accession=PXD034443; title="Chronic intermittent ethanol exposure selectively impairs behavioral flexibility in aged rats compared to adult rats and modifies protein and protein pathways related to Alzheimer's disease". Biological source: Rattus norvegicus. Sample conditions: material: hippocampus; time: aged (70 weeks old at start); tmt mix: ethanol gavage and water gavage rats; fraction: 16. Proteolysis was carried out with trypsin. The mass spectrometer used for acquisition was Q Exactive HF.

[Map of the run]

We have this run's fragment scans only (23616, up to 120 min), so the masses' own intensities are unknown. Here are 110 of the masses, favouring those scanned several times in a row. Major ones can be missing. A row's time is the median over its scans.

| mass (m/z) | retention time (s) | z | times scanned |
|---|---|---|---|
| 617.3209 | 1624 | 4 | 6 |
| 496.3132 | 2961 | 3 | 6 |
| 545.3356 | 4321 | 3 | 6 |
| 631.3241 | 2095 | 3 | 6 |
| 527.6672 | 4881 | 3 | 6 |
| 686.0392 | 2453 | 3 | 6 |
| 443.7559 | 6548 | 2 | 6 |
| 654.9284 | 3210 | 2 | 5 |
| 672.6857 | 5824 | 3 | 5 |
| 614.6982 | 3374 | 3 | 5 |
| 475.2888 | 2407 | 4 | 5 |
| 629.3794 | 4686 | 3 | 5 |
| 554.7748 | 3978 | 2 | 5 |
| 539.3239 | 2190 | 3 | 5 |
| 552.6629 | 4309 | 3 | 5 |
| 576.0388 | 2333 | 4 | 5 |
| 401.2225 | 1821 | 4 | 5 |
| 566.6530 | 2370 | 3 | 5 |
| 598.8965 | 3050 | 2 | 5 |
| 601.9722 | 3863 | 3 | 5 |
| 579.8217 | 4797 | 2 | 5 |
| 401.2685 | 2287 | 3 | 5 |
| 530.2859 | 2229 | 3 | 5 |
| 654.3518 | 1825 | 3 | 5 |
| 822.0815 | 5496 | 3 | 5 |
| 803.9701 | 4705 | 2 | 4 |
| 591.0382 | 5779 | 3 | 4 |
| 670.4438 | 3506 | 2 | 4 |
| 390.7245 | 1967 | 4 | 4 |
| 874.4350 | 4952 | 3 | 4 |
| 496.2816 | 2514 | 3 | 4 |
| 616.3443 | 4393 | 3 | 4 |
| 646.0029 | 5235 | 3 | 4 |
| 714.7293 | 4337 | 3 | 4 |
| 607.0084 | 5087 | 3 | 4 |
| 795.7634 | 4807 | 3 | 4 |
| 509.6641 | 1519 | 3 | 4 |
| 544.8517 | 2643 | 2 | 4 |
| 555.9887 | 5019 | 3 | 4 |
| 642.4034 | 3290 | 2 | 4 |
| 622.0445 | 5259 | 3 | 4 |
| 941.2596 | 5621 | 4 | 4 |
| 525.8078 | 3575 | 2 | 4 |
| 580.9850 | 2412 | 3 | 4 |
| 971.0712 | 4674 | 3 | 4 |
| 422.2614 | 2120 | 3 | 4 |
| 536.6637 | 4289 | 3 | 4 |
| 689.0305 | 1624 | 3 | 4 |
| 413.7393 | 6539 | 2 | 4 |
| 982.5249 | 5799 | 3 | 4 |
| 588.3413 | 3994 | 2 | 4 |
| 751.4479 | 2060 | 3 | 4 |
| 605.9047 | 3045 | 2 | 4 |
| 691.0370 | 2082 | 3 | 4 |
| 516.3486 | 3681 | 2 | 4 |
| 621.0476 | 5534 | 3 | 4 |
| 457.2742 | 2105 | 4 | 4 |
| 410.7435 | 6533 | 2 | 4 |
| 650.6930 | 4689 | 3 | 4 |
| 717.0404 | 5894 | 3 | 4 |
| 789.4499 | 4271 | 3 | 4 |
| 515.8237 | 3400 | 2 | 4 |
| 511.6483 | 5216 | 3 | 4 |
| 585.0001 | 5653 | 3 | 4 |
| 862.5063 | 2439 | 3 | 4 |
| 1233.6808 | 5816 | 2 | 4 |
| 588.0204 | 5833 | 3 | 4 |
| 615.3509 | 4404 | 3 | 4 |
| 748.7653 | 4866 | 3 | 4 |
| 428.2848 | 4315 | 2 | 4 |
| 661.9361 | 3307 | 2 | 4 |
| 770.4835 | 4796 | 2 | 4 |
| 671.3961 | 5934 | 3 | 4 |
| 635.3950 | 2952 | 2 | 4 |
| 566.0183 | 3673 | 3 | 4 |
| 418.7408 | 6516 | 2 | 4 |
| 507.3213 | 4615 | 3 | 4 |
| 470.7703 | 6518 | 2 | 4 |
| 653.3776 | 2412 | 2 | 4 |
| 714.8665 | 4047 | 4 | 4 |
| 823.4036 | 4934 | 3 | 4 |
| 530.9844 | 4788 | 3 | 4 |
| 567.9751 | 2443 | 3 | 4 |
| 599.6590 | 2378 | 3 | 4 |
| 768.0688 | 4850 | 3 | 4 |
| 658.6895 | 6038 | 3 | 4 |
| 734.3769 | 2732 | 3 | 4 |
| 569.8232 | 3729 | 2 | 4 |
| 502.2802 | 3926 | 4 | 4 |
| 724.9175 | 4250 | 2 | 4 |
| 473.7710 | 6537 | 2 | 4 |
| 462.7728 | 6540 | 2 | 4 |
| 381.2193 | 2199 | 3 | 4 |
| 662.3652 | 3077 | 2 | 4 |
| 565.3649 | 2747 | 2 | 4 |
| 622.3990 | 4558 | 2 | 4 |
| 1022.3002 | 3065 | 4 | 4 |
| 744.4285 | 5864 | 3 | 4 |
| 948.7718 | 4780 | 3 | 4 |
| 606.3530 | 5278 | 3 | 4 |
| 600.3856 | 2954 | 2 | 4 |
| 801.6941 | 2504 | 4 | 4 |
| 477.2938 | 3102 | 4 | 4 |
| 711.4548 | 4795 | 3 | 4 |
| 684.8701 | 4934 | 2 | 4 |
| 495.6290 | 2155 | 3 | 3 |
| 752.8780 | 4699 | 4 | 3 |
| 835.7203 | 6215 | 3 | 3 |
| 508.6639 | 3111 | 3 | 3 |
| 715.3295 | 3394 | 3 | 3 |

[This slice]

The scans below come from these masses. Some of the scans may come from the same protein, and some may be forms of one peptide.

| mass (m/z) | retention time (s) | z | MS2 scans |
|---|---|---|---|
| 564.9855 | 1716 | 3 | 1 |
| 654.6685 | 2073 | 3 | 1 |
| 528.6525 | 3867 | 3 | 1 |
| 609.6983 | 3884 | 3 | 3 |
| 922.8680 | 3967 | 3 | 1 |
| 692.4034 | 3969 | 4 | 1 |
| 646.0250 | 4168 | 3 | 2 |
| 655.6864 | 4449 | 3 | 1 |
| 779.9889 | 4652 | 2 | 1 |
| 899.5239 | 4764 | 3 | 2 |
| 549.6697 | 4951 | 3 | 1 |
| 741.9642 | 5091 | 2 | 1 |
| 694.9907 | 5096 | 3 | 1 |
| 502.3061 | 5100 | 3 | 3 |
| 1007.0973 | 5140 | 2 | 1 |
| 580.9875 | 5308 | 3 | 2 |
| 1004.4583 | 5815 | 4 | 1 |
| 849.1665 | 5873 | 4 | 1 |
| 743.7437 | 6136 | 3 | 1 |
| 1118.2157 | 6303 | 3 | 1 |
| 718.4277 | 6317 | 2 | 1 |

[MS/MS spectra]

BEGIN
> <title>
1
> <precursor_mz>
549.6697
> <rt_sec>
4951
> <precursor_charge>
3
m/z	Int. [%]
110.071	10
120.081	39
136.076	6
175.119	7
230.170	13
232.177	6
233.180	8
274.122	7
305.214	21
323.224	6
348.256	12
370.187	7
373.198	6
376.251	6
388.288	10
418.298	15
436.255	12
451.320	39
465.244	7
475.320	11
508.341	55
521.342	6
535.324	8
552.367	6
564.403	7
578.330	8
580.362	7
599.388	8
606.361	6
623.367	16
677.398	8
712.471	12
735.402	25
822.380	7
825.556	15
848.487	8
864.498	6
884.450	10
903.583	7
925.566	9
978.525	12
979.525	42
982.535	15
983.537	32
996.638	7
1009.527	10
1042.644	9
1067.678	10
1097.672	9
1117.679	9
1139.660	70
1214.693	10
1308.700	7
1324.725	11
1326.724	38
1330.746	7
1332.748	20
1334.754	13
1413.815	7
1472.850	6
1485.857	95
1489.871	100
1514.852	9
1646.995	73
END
Explained peaks: none made
Putative peptide: no peptide assigned

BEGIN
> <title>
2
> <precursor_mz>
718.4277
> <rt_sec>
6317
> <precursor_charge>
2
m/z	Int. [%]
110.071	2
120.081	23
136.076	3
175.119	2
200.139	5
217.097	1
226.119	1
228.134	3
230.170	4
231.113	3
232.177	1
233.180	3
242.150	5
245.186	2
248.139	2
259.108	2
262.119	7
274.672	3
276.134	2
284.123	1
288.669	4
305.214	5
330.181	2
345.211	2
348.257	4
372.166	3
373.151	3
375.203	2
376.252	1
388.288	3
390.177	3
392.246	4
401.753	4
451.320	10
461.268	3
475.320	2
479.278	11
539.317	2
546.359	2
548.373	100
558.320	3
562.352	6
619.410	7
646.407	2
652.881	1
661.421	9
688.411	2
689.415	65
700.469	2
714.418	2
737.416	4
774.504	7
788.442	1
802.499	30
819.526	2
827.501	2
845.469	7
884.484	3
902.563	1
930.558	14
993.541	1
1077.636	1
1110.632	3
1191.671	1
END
Explained peaks: {"immonium F": 120.081, "y2": 245.186, "whole tag": 305.214, "internal FNL": 375.203, "internal QFN": 390.177, "b1": 392.246, "b2-H2O": 461.268, "b2": 479.278, "b3-H2O": 558.320, "a4": 661.421, "b4": 689.415, "a5": 774.504, "b5": 802.499, "a6": 902.563, "b6": 930.558, "b8": 1191.671}
Putative peptide: (+304.21)-SSPLIQFNLL
Assignment confidence: 99%
Source protein: AP-2 complex subunit alpha-2 (Ap2a2, P18484)

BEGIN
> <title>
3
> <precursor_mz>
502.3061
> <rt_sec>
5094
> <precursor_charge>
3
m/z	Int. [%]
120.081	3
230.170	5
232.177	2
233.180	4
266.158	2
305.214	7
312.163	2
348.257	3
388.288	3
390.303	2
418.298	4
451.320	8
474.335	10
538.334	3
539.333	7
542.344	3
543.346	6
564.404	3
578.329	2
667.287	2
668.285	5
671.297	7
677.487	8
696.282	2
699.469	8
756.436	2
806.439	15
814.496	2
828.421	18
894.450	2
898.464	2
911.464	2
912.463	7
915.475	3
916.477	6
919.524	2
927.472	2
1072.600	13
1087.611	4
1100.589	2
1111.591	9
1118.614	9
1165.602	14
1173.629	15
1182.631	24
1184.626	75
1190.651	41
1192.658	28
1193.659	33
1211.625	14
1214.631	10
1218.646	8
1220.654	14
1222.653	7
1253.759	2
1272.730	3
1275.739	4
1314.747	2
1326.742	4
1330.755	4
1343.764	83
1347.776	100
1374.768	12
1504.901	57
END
Explained peaks: {"whole tag": 305.214, "a1": 390.303, "b1": 418.298, "y1": 451.320, "y2": 564.404, "b2": 578.329, "y3": 677.487, "y4": 814.496, "b4": 828.421, "y6": 1087.611, "precursor": 1504.901}
Putative peptide: (+304.21)-IC(+57.02)LDILK(+304.21) with a sodium ion in place of a proton (+21.982 Da); the site is not settled
Assignment confidence: 40%
Alternative assignments: other (60%)
Source protein: Ubiquitin-conjugating enzyme E2 N (Ube2n, Q9EQX9), if the peptide is right

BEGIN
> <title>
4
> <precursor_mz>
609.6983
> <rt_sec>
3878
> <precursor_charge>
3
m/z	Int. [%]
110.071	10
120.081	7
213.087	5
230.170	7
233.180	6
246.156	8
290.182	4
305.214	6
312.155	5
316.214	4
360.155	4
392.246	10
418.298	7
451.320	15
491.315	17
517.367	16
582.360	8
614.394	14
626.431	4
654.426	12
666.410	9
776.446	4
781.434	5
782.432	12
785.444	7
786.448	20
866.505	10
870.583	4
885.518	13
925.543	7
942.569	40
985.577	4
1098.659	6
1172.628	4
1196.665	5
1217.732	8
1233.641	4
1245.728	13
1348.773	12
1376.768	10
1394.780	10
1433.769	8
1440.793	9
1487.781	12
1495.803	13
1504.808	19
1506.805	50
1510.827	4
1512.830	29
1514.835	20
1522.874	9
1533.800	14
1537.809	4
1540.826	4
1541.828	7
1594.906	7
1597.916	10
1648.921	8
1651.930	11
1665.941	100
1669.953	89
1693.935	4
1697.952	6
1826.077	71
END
Explained peaks: {"immonium F": 120.081, "whole tag": 305.214, "b3^2+": 316.214, "y1": 451.320, "y2": 582.360, "b3-NH3": 614.394, "y4": 786.448, "y5": 885.518, "b6-NH3": 925.543, "b6": 942.569, "b8": 1098.659, "y8": 1196.665, "a9": 1217.732, "b9": 1245.728, "a10": 1348.773, "b10": 1376.768}
Putative peptide: (+304.21)-GLRPVDVGFMK(+304.21)
Assignment confidence: 98%
Source protein: Septin-5 (Septin5, Q9JJM9)

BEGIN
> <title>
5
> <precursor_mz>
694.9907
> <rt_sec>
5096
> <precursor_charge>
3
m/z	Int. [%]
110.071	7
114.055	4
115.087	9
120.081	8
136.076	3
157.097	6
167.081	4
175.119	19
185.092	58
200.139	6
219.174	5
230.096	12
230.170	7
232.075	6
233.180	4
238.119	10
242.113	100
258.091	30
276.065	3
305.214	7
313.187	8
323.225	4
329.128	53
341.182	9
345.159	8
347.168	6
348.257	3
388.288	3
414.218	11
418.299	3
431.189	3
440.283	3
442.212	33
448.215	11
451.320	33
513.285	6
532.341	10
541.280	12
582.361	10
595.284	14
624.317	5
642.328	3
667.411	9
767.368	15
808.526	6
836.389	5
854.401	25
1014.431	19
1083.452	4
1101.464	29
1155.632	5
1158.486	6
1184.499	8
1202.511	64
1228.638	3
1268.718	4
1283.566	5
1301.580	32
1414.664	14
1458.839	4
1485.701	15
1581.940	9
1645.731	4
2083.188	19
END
Explained peaks: {"b1": 114.055, "immonium F": 120.081, "a2": 157.097, "b2-H2O": 167.081, "y1": 175.119, "b2": 185.092, "internal PC(+57.02)-CO": 230.096, "internal C(+57.02)A": 232.075, "b3": 242.113, "internal PC(+57.02)": 258.091, "a4": 313.187, "internal PC(+57.02)A": 329.128, "b4": 341.182, "internal C(+57.02)AL": 345.159, "y3": 347.168, "y4-NH3": 431.189, "internal PC(+57.02)AL": 442.212, "y4": 448.215, "internal PC(+57.02)ALV": 541.280, "y5": 595.284, "internal PC(+57.02)ALVT": 642.328, "y7": 767.368, "y8-H2O": 836.389, "y8": 854.401, "y9": 1014.431, "y10-H2O": 1083.452, "y10": 1101.464, "y11-H2O": 1184.499, "y11": 1202.511, "y12-H2O": 1283.566, "y12": 1301.580, "y13": 1414.664, "y14": 1485.701, "y15": 1645.731}
Putative peptide: (+42.01)-AAGVPC(+57.02)ALVTSC(+57.02)SATFTGDR
Assignment confidence: 99%
Source protein: Alpha- and gamma-adaptin-binding protein p34 (Aagab, Q9R0Z7)

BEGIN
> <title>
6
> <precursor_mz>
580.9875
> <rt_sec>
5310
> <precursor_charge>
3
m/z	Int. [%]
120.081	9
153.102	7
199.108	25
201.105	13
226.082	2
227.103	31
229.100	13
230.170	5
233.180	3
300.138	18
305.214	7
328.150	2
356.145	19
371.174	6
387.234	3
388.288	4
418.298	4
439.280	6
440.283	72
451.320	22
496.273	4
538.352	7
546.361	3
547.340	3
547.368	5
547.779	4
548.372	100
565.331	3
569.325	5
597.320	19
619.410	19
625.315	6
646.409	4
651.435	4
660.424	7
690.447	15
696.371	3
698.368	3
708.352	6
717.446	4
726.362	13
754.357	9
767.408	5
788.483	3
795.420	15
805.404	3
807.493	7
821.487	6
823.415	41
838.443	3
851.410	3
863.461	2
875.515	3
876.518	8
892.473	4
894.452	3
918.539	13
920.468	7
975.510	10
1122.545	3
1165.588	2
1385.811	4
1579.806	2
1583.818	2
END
Explained peaks: {"internal PMA": 300.138, "whole tag": 305.214, "internal PMAA": 371.174, "y1": 451.320, "y2": 548.372, "y3": 619.410, "y4": 690.447, "a4": 795.420, "b4-H2O": 805.404, "y5": 821.487, "b4": 823.415, "a5": 892.473, "y6": 918.539, "b5": 920.468, "b7": 1122.545}
Putative peptide: (+304.21)-PEEYPMAAPK(+304.21)
Assignment confidence: 99%
Source protein: Ubiquitin-conjugating enzyme E2 N (Ube2n, Q9EQX9)

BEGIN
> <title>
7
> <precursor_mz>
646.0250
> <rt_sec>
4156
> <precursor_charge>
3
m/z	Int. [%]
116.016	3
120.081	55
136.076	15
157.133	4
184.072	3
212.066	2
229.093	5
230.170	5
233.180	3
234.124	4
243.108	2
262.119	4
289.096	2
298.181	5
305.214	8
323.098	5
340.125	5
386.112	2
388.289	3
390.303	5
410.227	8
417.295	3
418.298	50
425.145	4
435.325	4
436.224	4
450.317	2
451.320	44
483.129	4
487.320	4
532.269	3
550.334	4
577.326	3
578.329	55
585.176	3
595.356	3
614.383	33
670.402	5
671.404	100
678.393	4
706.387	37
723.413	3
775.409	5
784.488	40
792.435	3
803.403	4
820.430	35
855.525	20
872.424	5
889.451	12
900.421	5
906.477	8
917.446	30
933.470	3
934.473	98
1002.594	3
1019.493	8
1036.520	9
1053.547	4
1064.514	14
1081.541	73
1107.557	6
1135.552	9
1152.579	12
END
Explained peaks: {"immonium F": 120.081, "immonium Y": 136.076, "internal NN": 229.093, "internal NF-CO": 234.124, "internal QN": 243.108, "internal NF": 262.119, "internal C(+57.02)Q": 289.096, "whole tag": 305.214, "a1": 390.303, "b1": 418.298, "y1": 451.320, "a2": 550.334, "b2": 578.329, "y2": 614.383, "y3": 671.404, "a3": 678.393, "b3": 706.387, "y4": 784.488, "a4": 792.435, "b4-NH3": 803.403, "b4": 820.430, "y5": 855.525, "a5": 906.477, "b5-NH3": 917.446, "b5": 934.473, "y6": 1002.594, "a6": 1053.547, "b6-NH3": 1064.514, "b6": 1081.541, "b7-NH3": 1135.552, "b7": 1152.579}
Putative peptide: (+304.21)-LC(+57.02)QNNFALGYK(+304.21)
Assignment confidence: 99%
Source protein: Non-selective voltage-gated ion channel VDAC3 (Vdac3, Q9R1Z0)

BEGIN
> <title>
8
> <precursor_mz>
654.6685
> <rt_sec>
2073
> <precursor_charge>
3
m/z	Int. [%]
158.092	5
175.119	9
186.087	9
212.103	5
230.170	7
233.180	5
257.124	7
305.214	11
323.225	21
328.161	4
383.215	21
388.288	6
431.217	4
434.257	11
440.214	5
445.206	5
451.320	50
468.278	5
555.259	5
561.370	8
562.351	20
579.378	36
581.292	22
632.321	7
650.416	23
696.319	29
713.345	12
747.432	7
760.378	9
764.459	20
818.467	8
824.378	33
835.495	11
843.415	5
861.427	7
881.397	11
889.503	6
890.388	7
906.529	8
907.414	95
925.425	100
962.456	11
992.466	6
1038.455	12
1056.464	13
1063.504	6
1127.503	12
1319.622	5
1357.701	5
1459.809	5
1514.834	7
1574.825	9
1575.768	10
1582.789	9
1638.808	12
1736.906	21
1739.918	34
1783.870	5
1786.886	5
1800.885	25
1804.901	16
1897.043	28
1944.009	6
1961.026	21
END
Explained peaks: {"internal AN-CO": 158.092, "internal AN": 186.087, "internal AAN": 257.124, "whole tag": 305.214, "internal AANA": 328.161, "b1": 434.257, "y1": 451.320, "y2-H2O": 561.370, "y2-NH3": 562.351, "y2": 579.378, "b2": 581.292, "b3-CH4SO": 632.321, "y3": 650.416, "b3": 696.319, "y4-NH3": 747.432, "b4-CH4SO": 760.378, "y4": 764.459, "y5-NH3": 818.467, "b4": 824.378, "y5": 835.495, "b5-CH4SO": 861.427, "y6-NH3": 889.503, "y6": 906.529, "b5-H2O": 907.414, "b5": 925.425, "b6-CH4SO": 992.466, "b6-H2O": 1038.455, "b6": 1056.464, "b7-CH4SO": 1063.504, "b7": 1127.503, "b10-CH4SO": 1319.622}
Putative peptide: (+304.21)-EM(+15.99)DQTMAANAQK(+304.21)
Assignment confidence: 99%
Source protein: UMP-CMP kinase (Cmpk1, Q4KM73)

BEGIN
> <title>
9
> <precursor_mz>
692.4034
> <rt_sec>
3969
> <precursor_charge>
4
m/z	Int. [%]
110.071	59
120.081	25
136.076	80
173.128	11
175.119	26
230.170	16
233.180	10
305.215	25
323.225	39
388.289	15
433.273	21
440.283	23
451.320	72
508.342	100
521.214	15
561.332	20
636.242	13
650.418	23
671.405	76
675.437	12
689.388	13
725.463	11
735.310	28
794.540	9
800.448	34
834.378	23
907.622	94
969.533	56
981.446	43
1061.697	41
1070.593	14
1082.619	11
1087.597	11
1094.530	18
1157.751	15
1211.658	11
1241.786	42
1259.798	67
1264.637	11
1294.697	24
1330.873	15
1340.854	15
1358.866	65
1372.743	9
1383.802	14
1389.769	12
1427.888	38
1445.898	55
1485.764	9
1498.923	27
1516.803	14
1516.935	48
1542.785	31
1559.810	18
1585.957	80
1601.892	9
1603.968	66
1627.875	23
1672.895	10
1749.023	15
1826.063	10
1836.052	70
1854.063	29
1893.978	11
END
Explained peaks: {"immonium Y": 136.076, "whole tag": 305.215, "y1": 451.320, "y2": 508.342, "y3": 671.405, "b2": 794.540, "y4": 800.448, "b3": 907.622, "b5": 1061.697, "b7-H2O": 1241.786, "b7": 1259.798, "a8": 1330.873, "b8-H2O": 1340.854, "b8": 1358.866, "precursor^2+": 1383.802, "b9-H2O": 1427.888, "b9": 1445.898, "b10-H2O": 1498.923, "b10": 1516.935, "b11-H2O": 1585.957, "b11": 1603.968, "b12-H2O": 1749.023, "a13": 1826.063, "b13-H2O": 1836.052, "b13": 1854.063}
Putative peptide: (+304.21)-GK(+304.21)LPGPTVSASYSLEYGK(+304.21)
Assignment confidence: 99%
Source protein: Adenine phosphoribosyltransferase (Aprt, P36972)

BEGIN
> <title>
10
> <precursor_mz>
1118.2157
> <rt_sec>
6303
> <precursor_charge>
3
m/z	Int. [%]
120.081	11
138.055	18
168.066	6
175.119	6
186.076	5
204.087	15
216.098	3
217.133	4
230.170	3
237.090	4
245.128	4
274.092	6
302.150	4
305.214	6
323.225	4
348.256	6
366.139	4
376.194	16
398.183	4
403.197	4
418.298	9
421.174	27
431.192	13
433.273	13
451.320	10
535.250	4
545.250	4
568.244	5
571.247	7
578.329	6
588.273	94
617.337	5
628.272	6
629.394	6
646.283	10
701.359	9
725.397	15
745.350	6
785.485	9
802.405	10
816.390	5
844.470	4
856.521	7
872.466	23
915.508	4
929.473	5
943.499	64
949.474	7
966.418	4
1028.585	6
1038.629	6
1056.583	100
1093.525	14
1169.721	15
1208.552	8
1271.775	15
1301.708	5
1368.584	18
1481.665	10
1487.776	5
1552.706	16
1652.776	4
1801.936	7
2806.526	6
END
Explained peaks: {"immonium F": 120.081, "y1": 175.119, "internal SQ": 216.098, "internal PF-CO": 217.133, "internal PF": 245.128, "internal PFG": 302.150, "whole tag": 305.214, "y3": 376.194, "b1": 418.298, "internal FGES": 421.174, "internal PFGE": 431.192, "y5-NH3": 571.247, "b2": 578.329, "y5": 588.273, "internal PFGESQ": 646.283, "y6": 701.359, "b3": 725.397, "y7": 802.405, "a4": 844.470, "b4": 872.466, "a5": 915.508, "b5": 943.499, "y8": 949.474, "a6": 1028.585, "b6": 1056.583, "y10": 1093.525, "y11": 1208.552, "y12": 1368.584, "y13": 1481.665, "y14": 1552.706}
Putative peptide: (+304.21)-LC(+57.02)FFALPFGESQVAIC(+57.02)DGSFTIPDNSR
Assignment confidence: 99%
Source protein: non-specific serine/threonine protein kinase (Bmp2k, A0A8I6GK59)

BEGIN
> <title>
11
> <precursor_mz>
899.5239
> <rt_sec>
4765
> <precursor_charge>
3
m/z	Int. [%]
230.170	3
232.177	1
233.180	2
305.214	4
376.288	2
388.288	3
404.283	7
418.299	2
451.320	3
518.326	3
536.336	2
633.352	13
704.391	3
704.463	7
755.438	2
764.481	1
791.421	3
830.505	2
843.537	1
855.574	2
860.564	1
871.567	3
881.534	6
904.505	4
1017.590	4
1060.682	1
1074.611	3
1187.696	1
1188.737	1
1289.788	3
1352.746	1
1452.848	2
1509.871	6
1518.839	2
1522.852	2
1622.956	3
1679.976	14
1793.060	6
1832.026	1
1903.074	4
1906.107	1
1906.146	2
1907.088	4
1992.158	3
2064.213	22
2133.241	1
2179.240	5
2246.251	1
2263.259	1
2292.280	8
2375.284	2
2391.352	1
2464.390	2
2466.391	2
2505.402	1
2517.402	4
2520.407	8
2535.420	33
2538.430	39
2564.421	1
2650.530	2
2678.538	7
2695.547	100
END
Explained peaks: {"whole tag": 305.214, "a1": 376.288, "b1": 404.283, "y1": 451.320, "b2": 518.326, "b3": 633.352, "b4": 704.391, "y4": 704.463, "y11^2+": 755.438, "b5": 791.421, "y5-NH3": 843.537, "y5": 860.564, "b6": 904.505, "b7": 1017.590, "y7": 1060.682, "b8": 1074.611, "b9": 1187.696, "y8": 1188.737, "y9": 1289.788, "y10": 1452.848, "y11": 1509.871, "y12": 1622.956, "y13": 1679.976, "y14": 1793.060, "y15": 1906.146, "y17": 2064.213, "y18": 2179.240, "b19": 2246.251}
Putative peptide: (+304.21)-VNN(+0.98)ASLIGLGYTQSLRPGVK(+304.21)
Assignment confidence: 98%
Source protein: Non-selective voltage-gated ion channel VDAC3 (Vdac3, Q9R1Z0)

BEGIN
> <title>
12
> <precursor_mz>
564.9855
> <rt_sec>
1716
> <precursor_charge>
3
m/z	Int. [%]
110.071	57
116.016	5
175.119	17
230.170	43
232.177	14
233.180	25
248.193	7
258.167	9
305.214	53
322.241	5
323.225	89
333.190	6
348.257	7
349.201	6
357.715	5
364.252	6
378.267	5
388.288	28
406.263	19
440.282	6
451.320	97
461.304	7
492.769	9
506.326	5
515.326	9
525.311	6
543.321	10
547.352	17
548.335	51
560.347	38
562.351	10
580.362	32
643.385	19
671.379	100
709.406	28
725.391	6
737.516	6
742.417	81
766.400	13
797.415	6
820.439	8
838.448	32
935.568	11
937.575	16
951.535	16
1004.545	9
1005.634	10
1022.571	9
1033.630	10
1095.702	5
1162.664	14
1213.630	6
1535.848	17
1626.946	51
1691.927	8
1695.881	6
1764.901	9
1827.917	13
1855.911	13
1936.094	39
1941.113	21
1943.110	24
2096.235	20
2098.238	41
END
Explained peaks: {"immonium H": 110.071, "whole tag": 305.214, "a1": 378.267, "b1": 406.263, "y1": 451.320, "a2": 515.326, "b2-H2O": 525.311, "b2": 543.321, "y2-H2O": 562.351, "y2": 580.362, "a3": 643.385, "b3": 671.379, "y3": 709.406, "b4-NH3": 725.391, "b4": 742.417, "y4-H2O": 820.439, "y4": 838.448, "y5": 951.535, "y6": 1022.571}
Putative peptide: (+304.21)-THQALEEEK(+304.21)
Assignment confidence: 99%
Source protein: Guanylate cyclase soluble subunit alpha-2 (Gucy1a2, Q9WVI4)

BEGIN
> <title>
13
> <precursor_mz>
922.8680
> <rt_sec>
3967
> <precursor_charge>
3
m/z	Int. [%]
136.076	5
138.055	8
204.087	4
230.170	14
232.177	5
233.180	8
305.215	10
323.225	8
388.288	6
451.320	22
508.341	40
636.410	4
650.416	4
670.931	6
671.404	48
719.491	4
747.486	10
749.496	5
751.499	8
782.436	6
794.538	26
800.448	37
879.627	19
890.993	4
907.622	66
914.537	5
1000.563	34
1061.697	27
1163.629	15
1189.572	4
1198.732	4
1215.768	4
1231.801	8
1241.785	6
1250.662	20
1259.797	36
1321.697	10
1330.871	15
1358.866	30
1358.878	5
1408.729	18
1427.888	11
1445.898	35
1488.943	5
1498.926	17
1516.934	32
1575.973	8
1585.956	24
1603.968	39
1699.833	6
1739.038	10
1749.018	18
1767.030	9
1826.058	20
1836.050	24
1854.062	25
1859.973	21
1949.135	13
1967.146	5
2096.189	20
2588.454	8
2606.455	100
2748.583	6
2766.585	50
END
The same neutral mass as scan 9, at another charge and at about the same time. Recurring here: scan 9's b9, b10, b11, b13, y1, y2, y3 and y4.
Explained peaks: {"immonium Y": 136.076, "whole tag": 305.215, "y1": 451.320, "y2": 508.341, "b8-H2O^2+": 670.931, "y3": 671.404, "y4-H2O": 782.436, "b2": 794.538, "y4": 800.448, "a3": 879.627, "b3": 907.622, "y6": 1000.563, "b5": 1061.697, "y7": 1163.629, "a7": 1231.801, "b7-H2O": 1241.785, "y8": 1250.662, "b7": 1259.797, "y9": 1321.697, "a8": 1330.871, "b8": 1358.866, "y10": 1408.729, "b9-H2O": 1427.888, "b9": 1445.898, "a10": 1488.943, "b10-H2O": 1498.926, "b10": 1516.934, "a11": 1575.973, "b11-H2O": 1585.956, "b11": 1603.968, "a12": 1739.038, "b12-H2O": 1749.018, "b12": 1767.030, "a13": 1826.058, "b13-H2O": 1836.050, "b13": 1854.062, "y15": 1859.973, "b14-H2O": 1949.135, "b14": 1967.146, "b15": 2096.189, "precursor": 2766.585}
Putative peptide: (+304.21)-GK(+304.21)LPGPTVSASYSLEYGK(+304.21)
Assignment confidence: 99%
Source protein: Adenine phosphoribosyltransferase (Aprt, P36972)

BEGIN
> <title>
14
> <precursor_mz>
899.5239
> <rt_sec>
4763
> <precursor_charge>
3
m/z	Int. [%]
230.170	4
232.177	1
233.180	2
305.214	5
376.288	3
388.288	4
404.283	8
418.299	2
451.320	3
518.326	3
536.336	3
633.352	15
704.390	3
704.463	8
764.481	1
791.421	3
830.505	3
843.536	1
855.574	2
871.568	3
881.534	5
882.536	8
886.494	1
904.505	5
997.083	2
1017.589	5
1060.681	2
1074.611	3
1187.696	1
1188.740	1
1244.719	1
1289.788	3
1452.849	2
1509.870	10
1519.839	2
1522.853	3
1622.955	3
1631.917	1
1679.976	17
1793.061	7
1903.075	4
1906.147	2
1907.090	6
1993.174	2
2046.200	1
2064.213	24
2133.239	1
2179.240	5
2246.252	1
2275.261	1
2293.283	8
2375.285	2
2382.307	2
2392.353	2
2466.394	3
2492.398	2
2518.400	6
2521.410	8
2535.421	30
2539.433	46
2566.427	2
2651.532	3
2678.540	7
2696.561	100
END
Same precursor as scan 11 and at about the same time. Shared peaks include that scan's y10, y11, y12, y13, y14, y15, y17 and y18.
Explained peaks: {"whole tag": 305.214, "a1": 376.288, "b1": 404.283, "y1": 451.320, "b2": 518.326, "b3": 633.352, "b4": 704.390, "y4": 704.463, "b5": 791.421, "y5-NH3": 843.536, "b6-H2O": 886.494, "b6": 904.505, "y16^2+": 997.083, "b7": 1017.589, "y7": 1060.681, "b8": 1074.611, "b9": 1187.696, "y8": 1188.740, "b10": 1244.719, "y9": 1289.788, "y10": 1452.849, "y11": 1509.870, "y12": 1622.955, "y13": 1679.976, "y14": 1793.061, "y15": 1906.147, "y16": 1993.174, "y17-H2O": 2046.200, "y17": 2064.213, "y18": 2179.240, "b19": 2246.252, "y19-H2O": 2275.261, "y19": 2293.283, "precursor": 2696.561}
Putative peptide: (+304.21)-VNN(+0.98)ASLIGLGYTQSLRPGVK(+304.21)
Assignment confidence: 98%
Source protein: Non-selective voltage-gated ion channel VDAC3 (Vdac3, Q9R1Z0)

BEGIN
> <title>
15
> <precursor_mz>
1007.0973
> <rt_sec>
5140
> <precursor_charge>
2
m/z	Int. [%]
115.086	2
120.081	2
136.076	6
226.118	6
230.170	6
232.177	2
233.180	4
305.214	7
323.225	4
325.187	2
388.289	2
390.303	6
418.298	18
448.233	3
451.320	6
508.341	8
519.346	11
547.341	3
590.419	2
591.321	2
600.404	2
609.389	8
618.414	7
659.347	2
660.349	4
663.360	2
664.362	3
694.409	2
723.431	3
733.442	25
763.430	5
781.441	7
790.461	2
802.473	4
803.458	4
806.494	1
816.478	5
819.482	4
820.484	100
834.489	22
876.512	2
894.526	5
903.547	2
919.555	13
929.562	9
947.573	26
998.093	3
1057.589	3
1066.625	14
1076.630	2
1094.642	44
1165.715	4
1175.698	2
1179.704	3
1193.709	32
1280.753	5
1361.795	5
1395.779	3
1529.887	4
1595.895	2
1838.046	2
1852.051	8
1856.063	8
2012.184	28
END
Explained peaks: {"immonium F": 120.081, "whole tag": 305.214, "a1": 390.303, "b1": 418.298, "y1": 451.320, "y2": 508.341, "b2": 519.346, "a3": 590.419, "b3-H2O": 600.404, "y3": 609.389, "b3": 618.414, "y4": 723.431, "b4": 733.442, "y5-H2O": 802.473, "y5-NH3": 803.458, "a5": 806.494, "b5-H2O": 816.478, "y5": 820.484, "b5": 834.489, "y6": 919.555, "b6-H2O": 929.562, "b6": 947.573, "precursor-H2O^2+": 998.093, "y7": 1066.625, "b7-H2O": 1076.630, "b7": 1094.642, "a8": 1165.715, "b8-H2O": 1175.698, "y8": 1179.704, "b8": 1193.709, "y9": 1280.753, "y10": 1395.779, "y12": 1595.895}
Putative peptide: (+304.21)-LTVDTIFVPNTGK(+304.21)
Assignment confidence: 99%
Source protein: Non-selective voltage-gated ion channel VDAC3 (Vdac3, Q9R1Z0)

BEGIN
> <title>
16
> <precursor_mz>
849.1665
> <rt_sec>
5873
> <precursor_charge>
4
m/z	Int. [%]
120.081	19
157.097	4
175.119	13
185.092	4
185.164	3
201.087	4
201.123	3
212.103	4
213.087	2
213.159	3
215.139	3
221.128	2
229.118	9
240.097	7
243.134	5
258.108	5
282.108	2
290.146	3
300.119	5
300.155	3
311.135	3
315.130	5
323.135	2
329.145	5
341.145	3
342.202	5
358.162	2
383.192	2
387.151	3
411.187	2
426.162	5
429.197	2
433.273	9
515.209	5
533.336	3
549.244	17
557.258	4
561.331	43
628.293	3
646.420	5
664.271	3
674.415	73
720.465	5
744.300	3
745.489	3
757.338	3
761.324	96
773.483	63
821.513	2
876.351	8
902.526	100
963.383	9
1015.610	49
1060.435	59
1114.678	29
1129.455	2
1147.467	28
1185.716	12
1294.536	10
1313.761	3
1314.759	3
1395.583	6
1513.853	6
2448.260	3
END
Explained peaks: {"immonium F": 120.081, "internal SP-CO": 157.097, "y1": 175.119, "internal SP": 185.092, "internal LV-CO": 185.164, "internal AE": 201.087, "internal VE-CO": 201.123, "internal DP": 213.087, "internal LV": 213.159, "internal EL-CO": 215.139, "internal VE": 229.118, "internal EQ-H2O": 240.097, "internal EL": 243.134, "internal EQ": 258.108, "internal PSD-H2O": 282.108, "y2": 290.146, "internal PSD": 300.119, "internal VAE": 300.155, "internal AEQ-H2O": 311.135, "internal QAD": 315.130, "internal AEQ": 329.145, "internal LVE": 342.202, "internal DLE": 358.162, "internal SPSD": 387.151, "internal ADLE": 429.197, "b1": 433.273, "a2": 533.336, "y4": 549.244, "b2": 561.331, "a3": 646.420, "y5": 664.271, "b3": 674.415, "y6-NH3": 744.300, "a4": 745.489, "y6": 761.324, "b4": 773.483, "y7": 876.351, "b5": 902.526, "y8": 963.383, "b6": 1015.610, "y9": 1060.435, "b7": 1114.678, "y10-H2O": 1129.455, "y10": 1147.467, "b8": 1185.716, "y11": 1294.536, "b9": 1314.759, "y12": 1395.583, "b11": 1513.853}
Putative peptide: (+304.21)-QQLVELVAEQADLEQTFSPSDPDC(+57.02)VDR
Assignment confidence: 99%
Source protein: Apoptosis inhibitor 5 (Api5, B1WC49)

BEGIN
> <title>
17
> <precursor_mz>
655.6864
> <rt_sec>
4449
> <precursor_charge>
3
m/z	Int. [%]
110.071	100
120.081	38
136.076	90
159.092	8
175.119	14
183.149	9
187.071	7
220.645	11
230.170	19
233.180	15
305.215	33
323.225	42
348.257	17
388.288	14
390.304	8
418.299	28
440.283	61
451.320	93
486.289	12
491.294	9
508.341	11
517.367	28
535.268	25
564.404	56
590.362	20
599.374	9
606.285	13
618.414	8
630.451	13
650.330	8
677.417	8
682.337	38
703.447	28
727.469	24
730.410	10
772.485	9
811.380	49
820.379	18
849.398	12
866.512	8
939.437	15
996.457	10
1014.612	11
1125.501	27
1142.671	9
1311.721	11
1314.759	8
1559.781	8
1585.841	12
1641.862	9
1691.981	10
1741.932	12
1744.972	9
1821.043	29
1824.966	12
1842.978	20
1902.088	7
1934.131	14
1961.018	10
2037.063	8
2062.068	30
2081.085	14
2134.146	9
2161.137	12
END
Explained peaks: {"immonium F": 120.081, "immonium Y": 136.076, "whole tag": 305.215, "y1": 451.320, "b2": 535.268, "y2": 564.404, "b3": 682.337, "y3": 727.469, "b4": 811.380, "b5": 939.437, "b6": 996.457, "b7": 1125.501}
Putative peptide: (+304.21)-N(+0.98)DFEQGELYLK(+304.21)
Assignment confidence: 98%
Source protein: Serine beta-lactamase-like protein LACTB, mitochondrial (Lactb, D3ZFJ6)

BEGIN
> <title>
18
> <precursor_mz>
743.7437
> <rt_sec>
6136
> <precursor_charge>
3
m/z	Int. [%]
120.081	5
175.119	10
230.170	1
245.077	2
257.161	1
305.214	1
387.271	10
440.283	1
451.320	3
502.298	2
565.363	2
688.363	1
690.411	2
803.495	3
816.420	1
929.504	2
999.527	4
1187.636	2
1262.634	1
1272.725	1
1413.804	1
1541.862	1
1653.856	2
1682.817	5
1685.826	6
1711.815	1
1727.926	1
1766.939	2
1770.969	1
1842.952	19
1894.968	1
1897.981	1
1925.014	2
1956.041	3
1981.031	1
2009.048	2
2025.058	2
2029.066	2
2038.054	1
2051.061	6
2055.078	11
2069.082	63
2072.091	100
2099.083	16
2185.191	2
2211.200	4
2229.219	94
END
Explained peaks: none made
Putative peptide: not identified

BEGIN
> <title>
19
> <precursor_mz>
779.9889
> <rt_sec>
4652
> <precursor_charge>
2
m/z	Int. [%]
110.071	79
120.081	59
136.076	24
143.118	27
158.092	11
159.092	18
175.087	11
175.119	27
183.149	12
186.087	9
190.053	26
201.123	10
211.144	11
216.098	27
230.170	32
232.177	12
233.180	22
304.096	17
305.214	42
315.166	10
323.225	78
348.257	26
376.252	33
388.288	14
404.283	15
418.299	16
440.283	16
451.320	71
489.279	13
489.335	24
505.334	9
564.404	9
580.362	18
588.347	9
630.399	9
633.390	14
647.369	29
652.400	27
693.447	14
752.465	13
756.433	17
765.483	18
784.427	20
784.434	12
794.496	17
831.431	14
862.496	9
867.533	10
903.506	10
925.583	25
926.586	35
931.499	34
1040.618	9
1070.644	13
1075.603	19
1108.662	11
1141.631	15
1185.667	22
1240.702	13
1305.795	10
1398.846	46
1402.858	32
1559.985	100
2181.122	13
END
Explained peaks: {"immonium Y": 136.076, "whole tag": 305.214, "a1": 348.257, "b1": 376.252, "y1": 451.320, "b2": 489.335, "y2": 580.362, "b3": 652.400, "y3": 693.447, "b4": 765.483, "y4": 794.496, "y6": 1070.644, "b7": 1108.662}
Putative peptide: (+304.21)-AIYLTLEK(+304.21)
Assignment confidence: 99%
Source protein: Similar to 3110080A02Rik protein (Predicted) (Ttpal, A6JX39)

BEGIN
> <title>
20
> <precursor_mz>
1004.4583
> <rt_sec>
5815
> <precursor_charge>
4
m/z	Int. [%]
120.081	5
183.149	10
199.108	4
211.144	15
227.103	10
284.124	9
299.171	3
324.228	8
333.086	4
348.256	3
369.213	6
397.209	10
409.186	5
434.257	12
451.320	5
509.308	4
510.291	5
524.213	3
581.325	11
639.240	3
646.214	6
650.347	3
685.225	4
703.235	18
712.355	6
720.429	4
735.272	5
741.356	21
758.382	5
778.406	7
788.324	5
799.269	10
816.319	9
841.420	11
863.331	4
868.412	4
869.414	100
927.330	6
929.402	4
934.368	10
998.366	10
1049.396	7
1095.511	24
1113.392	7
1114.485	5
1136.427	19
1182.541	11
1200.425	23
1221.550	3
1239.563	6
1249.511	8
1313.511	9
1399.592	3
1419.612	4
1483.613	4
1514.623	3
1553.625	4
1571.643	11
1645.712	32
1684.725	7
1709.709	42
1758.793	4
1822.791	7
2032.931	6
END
Explained peaks: {"immonium F": 120.081, "internal PL-CO": 183.149, "internal PE-CO": 199.108, "internal PL": 211.144, "internal PE": 227.103, "internal PEG": 284.124, "internal LGQ": 299.171, "internal PLL": 324.228, "internal GC(+57.02)D": 333.086, "internal LPEG": 397.209, "y3": 409.186, "b1": 434.257, "internal PEGLI": 510.291, "y4": 524.213, "b2": 581.325, "y5": 639.240, "internal PESGC(+57.02)D": 646.214, "y6-CH4SO": 735.272, "b3": 741.356, "y6": 799.269, "a4": 841.420, "y7-CH4SO": 863.331, "b4": 869.414, "y7": 927.330, "y8-CH4SO": 934.368, "y8": 998.366, "y9-CH4SO": 1049.396, "b6": 1095.511, "y9": 1113.392, "y10-CH4SO": 1136.427, "b7": 1182.541, "y10": 1200.425, "b8-H2O": 1221.550, "b8": 1239.563, "y11-CH4SO": 1249.511, "y11": 1313.511, "b9": 1399.592, "y13-CH4SO": 1419.612, "y13": 1483.613, "b10": 1514.623, "b11-H2O": 1553.625, "b11": 1571.643, "y15-CH4SO": 1645.712, "b12": 1684.725, "y15": 1709.709, "y16-CH4SO": 1758.793, "y16": 1822.791, "y18": 2032.931}
Putative peptide: (+304.21)-EFC(+57.02)QPESGC(+57.02)DGLLGQPLLPEGLISDAQC(+57.02)DDSM(+15.99)R
Assignment confidence: 99%
Source protein: Similar to 3110080A02Rik protein (Predicted) (Ttpal, A6JX39)

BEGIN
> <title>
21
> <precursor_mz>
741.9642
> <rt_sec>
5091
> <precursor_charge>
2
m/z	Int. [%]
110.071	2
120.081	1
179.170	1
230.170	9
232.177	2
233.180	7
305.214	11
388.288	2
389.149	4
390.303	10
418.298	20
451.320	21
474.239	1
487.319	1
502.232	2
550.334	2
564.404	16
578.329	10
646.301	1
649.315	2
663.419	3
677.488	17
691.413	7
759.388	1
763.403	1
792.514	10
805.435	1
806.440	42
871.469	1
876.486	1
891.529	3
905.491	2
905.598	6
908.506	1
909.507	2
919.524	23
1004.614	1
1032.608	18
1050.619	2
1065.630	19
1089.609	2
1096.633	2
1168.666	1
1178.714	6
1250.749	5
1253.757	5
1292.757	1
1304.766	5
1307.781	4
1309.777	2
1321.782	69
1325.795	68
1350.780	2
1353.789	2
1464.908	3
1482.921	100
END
Explained peaks: {"whole tag": 305.214, "internal C(+57.02)LD": 389.149, "a1": 390.303, "b1": 418.298, "y1": 451.320, "internal C(+57.02)LDI": 502.232, "a2": 550.334, "y2": 564.404, "b2": 578.329, "a3": 663.419, "y3": 677.488, "b3": 691.413, "y4": 792.514, "b4": 806.440, "a5": 891.529, "y5": 905.598, "b5": 919.524, "a6": 1004.614, "b6": 1032.608, "y6": 1065.630, "precursor": 1482.921}
Putative peptide: (+304.21)-IC(+57.02)LDILK(+304.21)
Assignment confidence: 80%
Alternative assignments: (+304.21)-LC(+57.02)LDLLK(+304.21) (15%)
I/L variants: identical fragment masses.
Source protein: Ubiquitin-conjugating enzyme E2 N (Ube2n, Q9EQX9)

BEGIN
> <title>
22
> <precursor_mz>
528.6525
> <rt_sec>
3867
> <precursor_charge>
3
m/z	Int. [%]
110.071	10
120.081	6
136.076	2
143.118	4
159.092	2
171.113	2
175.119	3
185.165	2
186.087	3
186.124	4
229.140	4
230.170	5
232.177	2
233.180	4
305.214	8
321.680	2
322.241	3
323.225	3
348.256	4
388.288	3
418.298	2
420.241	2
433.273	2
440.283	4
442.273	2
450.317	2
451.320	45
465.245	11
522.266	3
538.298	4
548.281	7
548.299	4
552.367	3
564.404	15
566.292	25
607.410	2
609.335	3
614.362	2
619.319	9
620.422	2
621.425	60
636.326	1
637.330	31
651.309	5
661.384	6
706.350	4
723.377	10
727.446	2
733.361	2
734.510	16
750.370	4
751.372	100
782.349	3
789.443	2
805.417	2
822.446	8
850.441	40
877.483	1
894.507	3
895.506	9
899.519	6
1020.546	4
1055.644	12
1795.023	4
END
Explained peaks: {"internal LG-CO": 143.118, "internal LG": 171.113, "internal AN": 186.087, "whole tag": 305.214, "y1": 451.320, "b1": 465.245, "a2": 538.298, "b2-H2O": 548.281, "y2": 564.404, "b2": 566.292, "a3": 609.335, "b3-H2O": 619.319, "y3": 621.425, "b3": 637.330, "a4": 723.377, "b4-H2O": 733.361, "y4": 734.510, "b4": 751.372, "a5": 822.446, "b5": 850.441, "b7": 1020.546}
Putative peptide: (+304.21)-C(+57.02)TANVLGLK(+304.21)
Assignment confidence: 99%
Source protein: Guanylate cyclase soluble subunit alpha-2 (Gucy1a2, Q9WVI4)

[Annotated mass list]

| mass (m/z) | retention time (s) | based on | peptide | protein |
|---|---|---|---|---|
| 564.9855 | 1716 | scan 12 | (+304.21)-THQALEEEK(+304.21) | Gucy1a2 |
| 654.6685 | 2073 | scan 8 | (+304.21)-EM(+15.99)DQTMAANAQK(+304.21) | Cmpk1 |
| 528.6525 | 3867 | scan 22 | (+304.21)-C(+57.02)TANVLGLK(+304.21) | Gucy1a2 |
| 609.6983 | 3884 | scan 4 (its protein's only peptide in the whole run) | (+304.21)-GLRPVDVGFMK(+304.21) | Septin5 (rests on one peptide) |
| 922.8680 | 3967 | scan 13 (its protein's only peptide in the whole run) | (+304.21)-GK(+304.21)LPGPTVSASYSLEYGK(+304.21) | Aprt (rests on one peptide) |
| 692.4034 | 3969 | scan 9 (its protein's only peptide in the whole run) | (+304.21)-GK(+304.21)LPGPTVSASYSLEYGK(+304.21) | Aprt (rests on one peptide) |
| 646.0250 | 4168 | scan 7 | (+304.21)-LC(+57.02)QNNFALGYK(+304.21) | Vdac3 |
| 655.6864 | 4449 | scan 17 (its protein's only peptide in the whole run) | (+304.21)-N(+0.98)DFEQGELYLK(+304.21) | Lactb (rests on one peptide) |
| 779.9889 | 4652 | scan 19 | (+304.21)-AIYLTLEK(+304.21) | Ttpal |
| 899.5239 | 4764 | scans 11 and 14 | (+304.21)-VNN(+0.98)ASLIGLGYTQSLRPGVK(+304.21) | Vdac3 |
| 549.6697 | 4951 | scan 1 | no label | - |
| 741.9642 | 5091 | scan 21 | (+304.21)-IC(+57.02)LDILK(+304.21) (I or L uncertain) | Ube2n |
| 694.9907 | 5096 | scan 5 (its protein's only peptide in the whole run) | (+42.01)-AAGVPC(+57.02)ALVTSC(+57.02)SATFTGDR | Aagab (rests on one peptide) |
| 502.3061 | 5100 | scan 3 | (+304.21)-IC(+57.02)LDILK(+304.21) plus a sodium ion in place of a proton (+21.982 Da), site not determined (only a guess) | Ube2n, if the peptide is right |
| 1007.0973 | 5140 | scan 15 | (+304.21)-LTVDTIFVPNTGK(+304.21) | Vdac3 |
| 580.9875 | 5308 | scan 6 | (+304.21)-PEEYPMAAPK(+304.21) | Ube2n |
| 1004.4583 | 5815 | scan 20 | (+304.21)-EFC(+57.02)QPESGC(+57.02)DGLLGQPLLPEGLISDAQC(+57.02)DDSM(+15.99)R | Ttpal |
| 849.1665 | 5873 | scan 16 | (+304.21)-QQLVELVAEQADLEQTFSPSDPDC(+57.02)VDR | Api5 |
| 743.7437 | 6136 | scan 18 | no label | - |
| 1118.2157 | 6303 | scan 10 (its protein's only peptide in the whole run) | (+304.21)-LC(+57.02)FFALPFGESQVAIC(+57.02)DGSFTIPDNSR | Bmp2k (rests on one peptide) |
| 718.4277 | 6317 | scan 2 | (+304.21)-SSPLIQFNLL | Ap2a2 |

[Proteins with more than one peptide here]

- Scans 6 and 21: 2 peptides of Ubiquitin-conjugating enzyme E2 N (Ube2n, Q9EQX9). These scans cover residues 59-68 and 86-92 of its 152 residues. Scan 3 may belong here too.
- Scans 7, 11, 14 and 15: 3 peptides of Non-selective voltage-gated ion channel VDAC3 (Vdac3, Q9R1Z0). These scans cover residues 97-109, 164-174 and 237-256 of its 283 residues.
- Scans 12 and 22: 2 peptides of Guanylate cyclase soluble subunit alpha-2 (Gucy1a2, Q9WVI4). These scans cover residues 155-163 and 477-485 of its 730 residues.
- Scans 19 and 20: 2 peptides of Similar to 3110080A02Rik protein (Predicted) (Ttpal, A6JX39). These scans cover residues 165-172 and 301-333 of its 343 residues.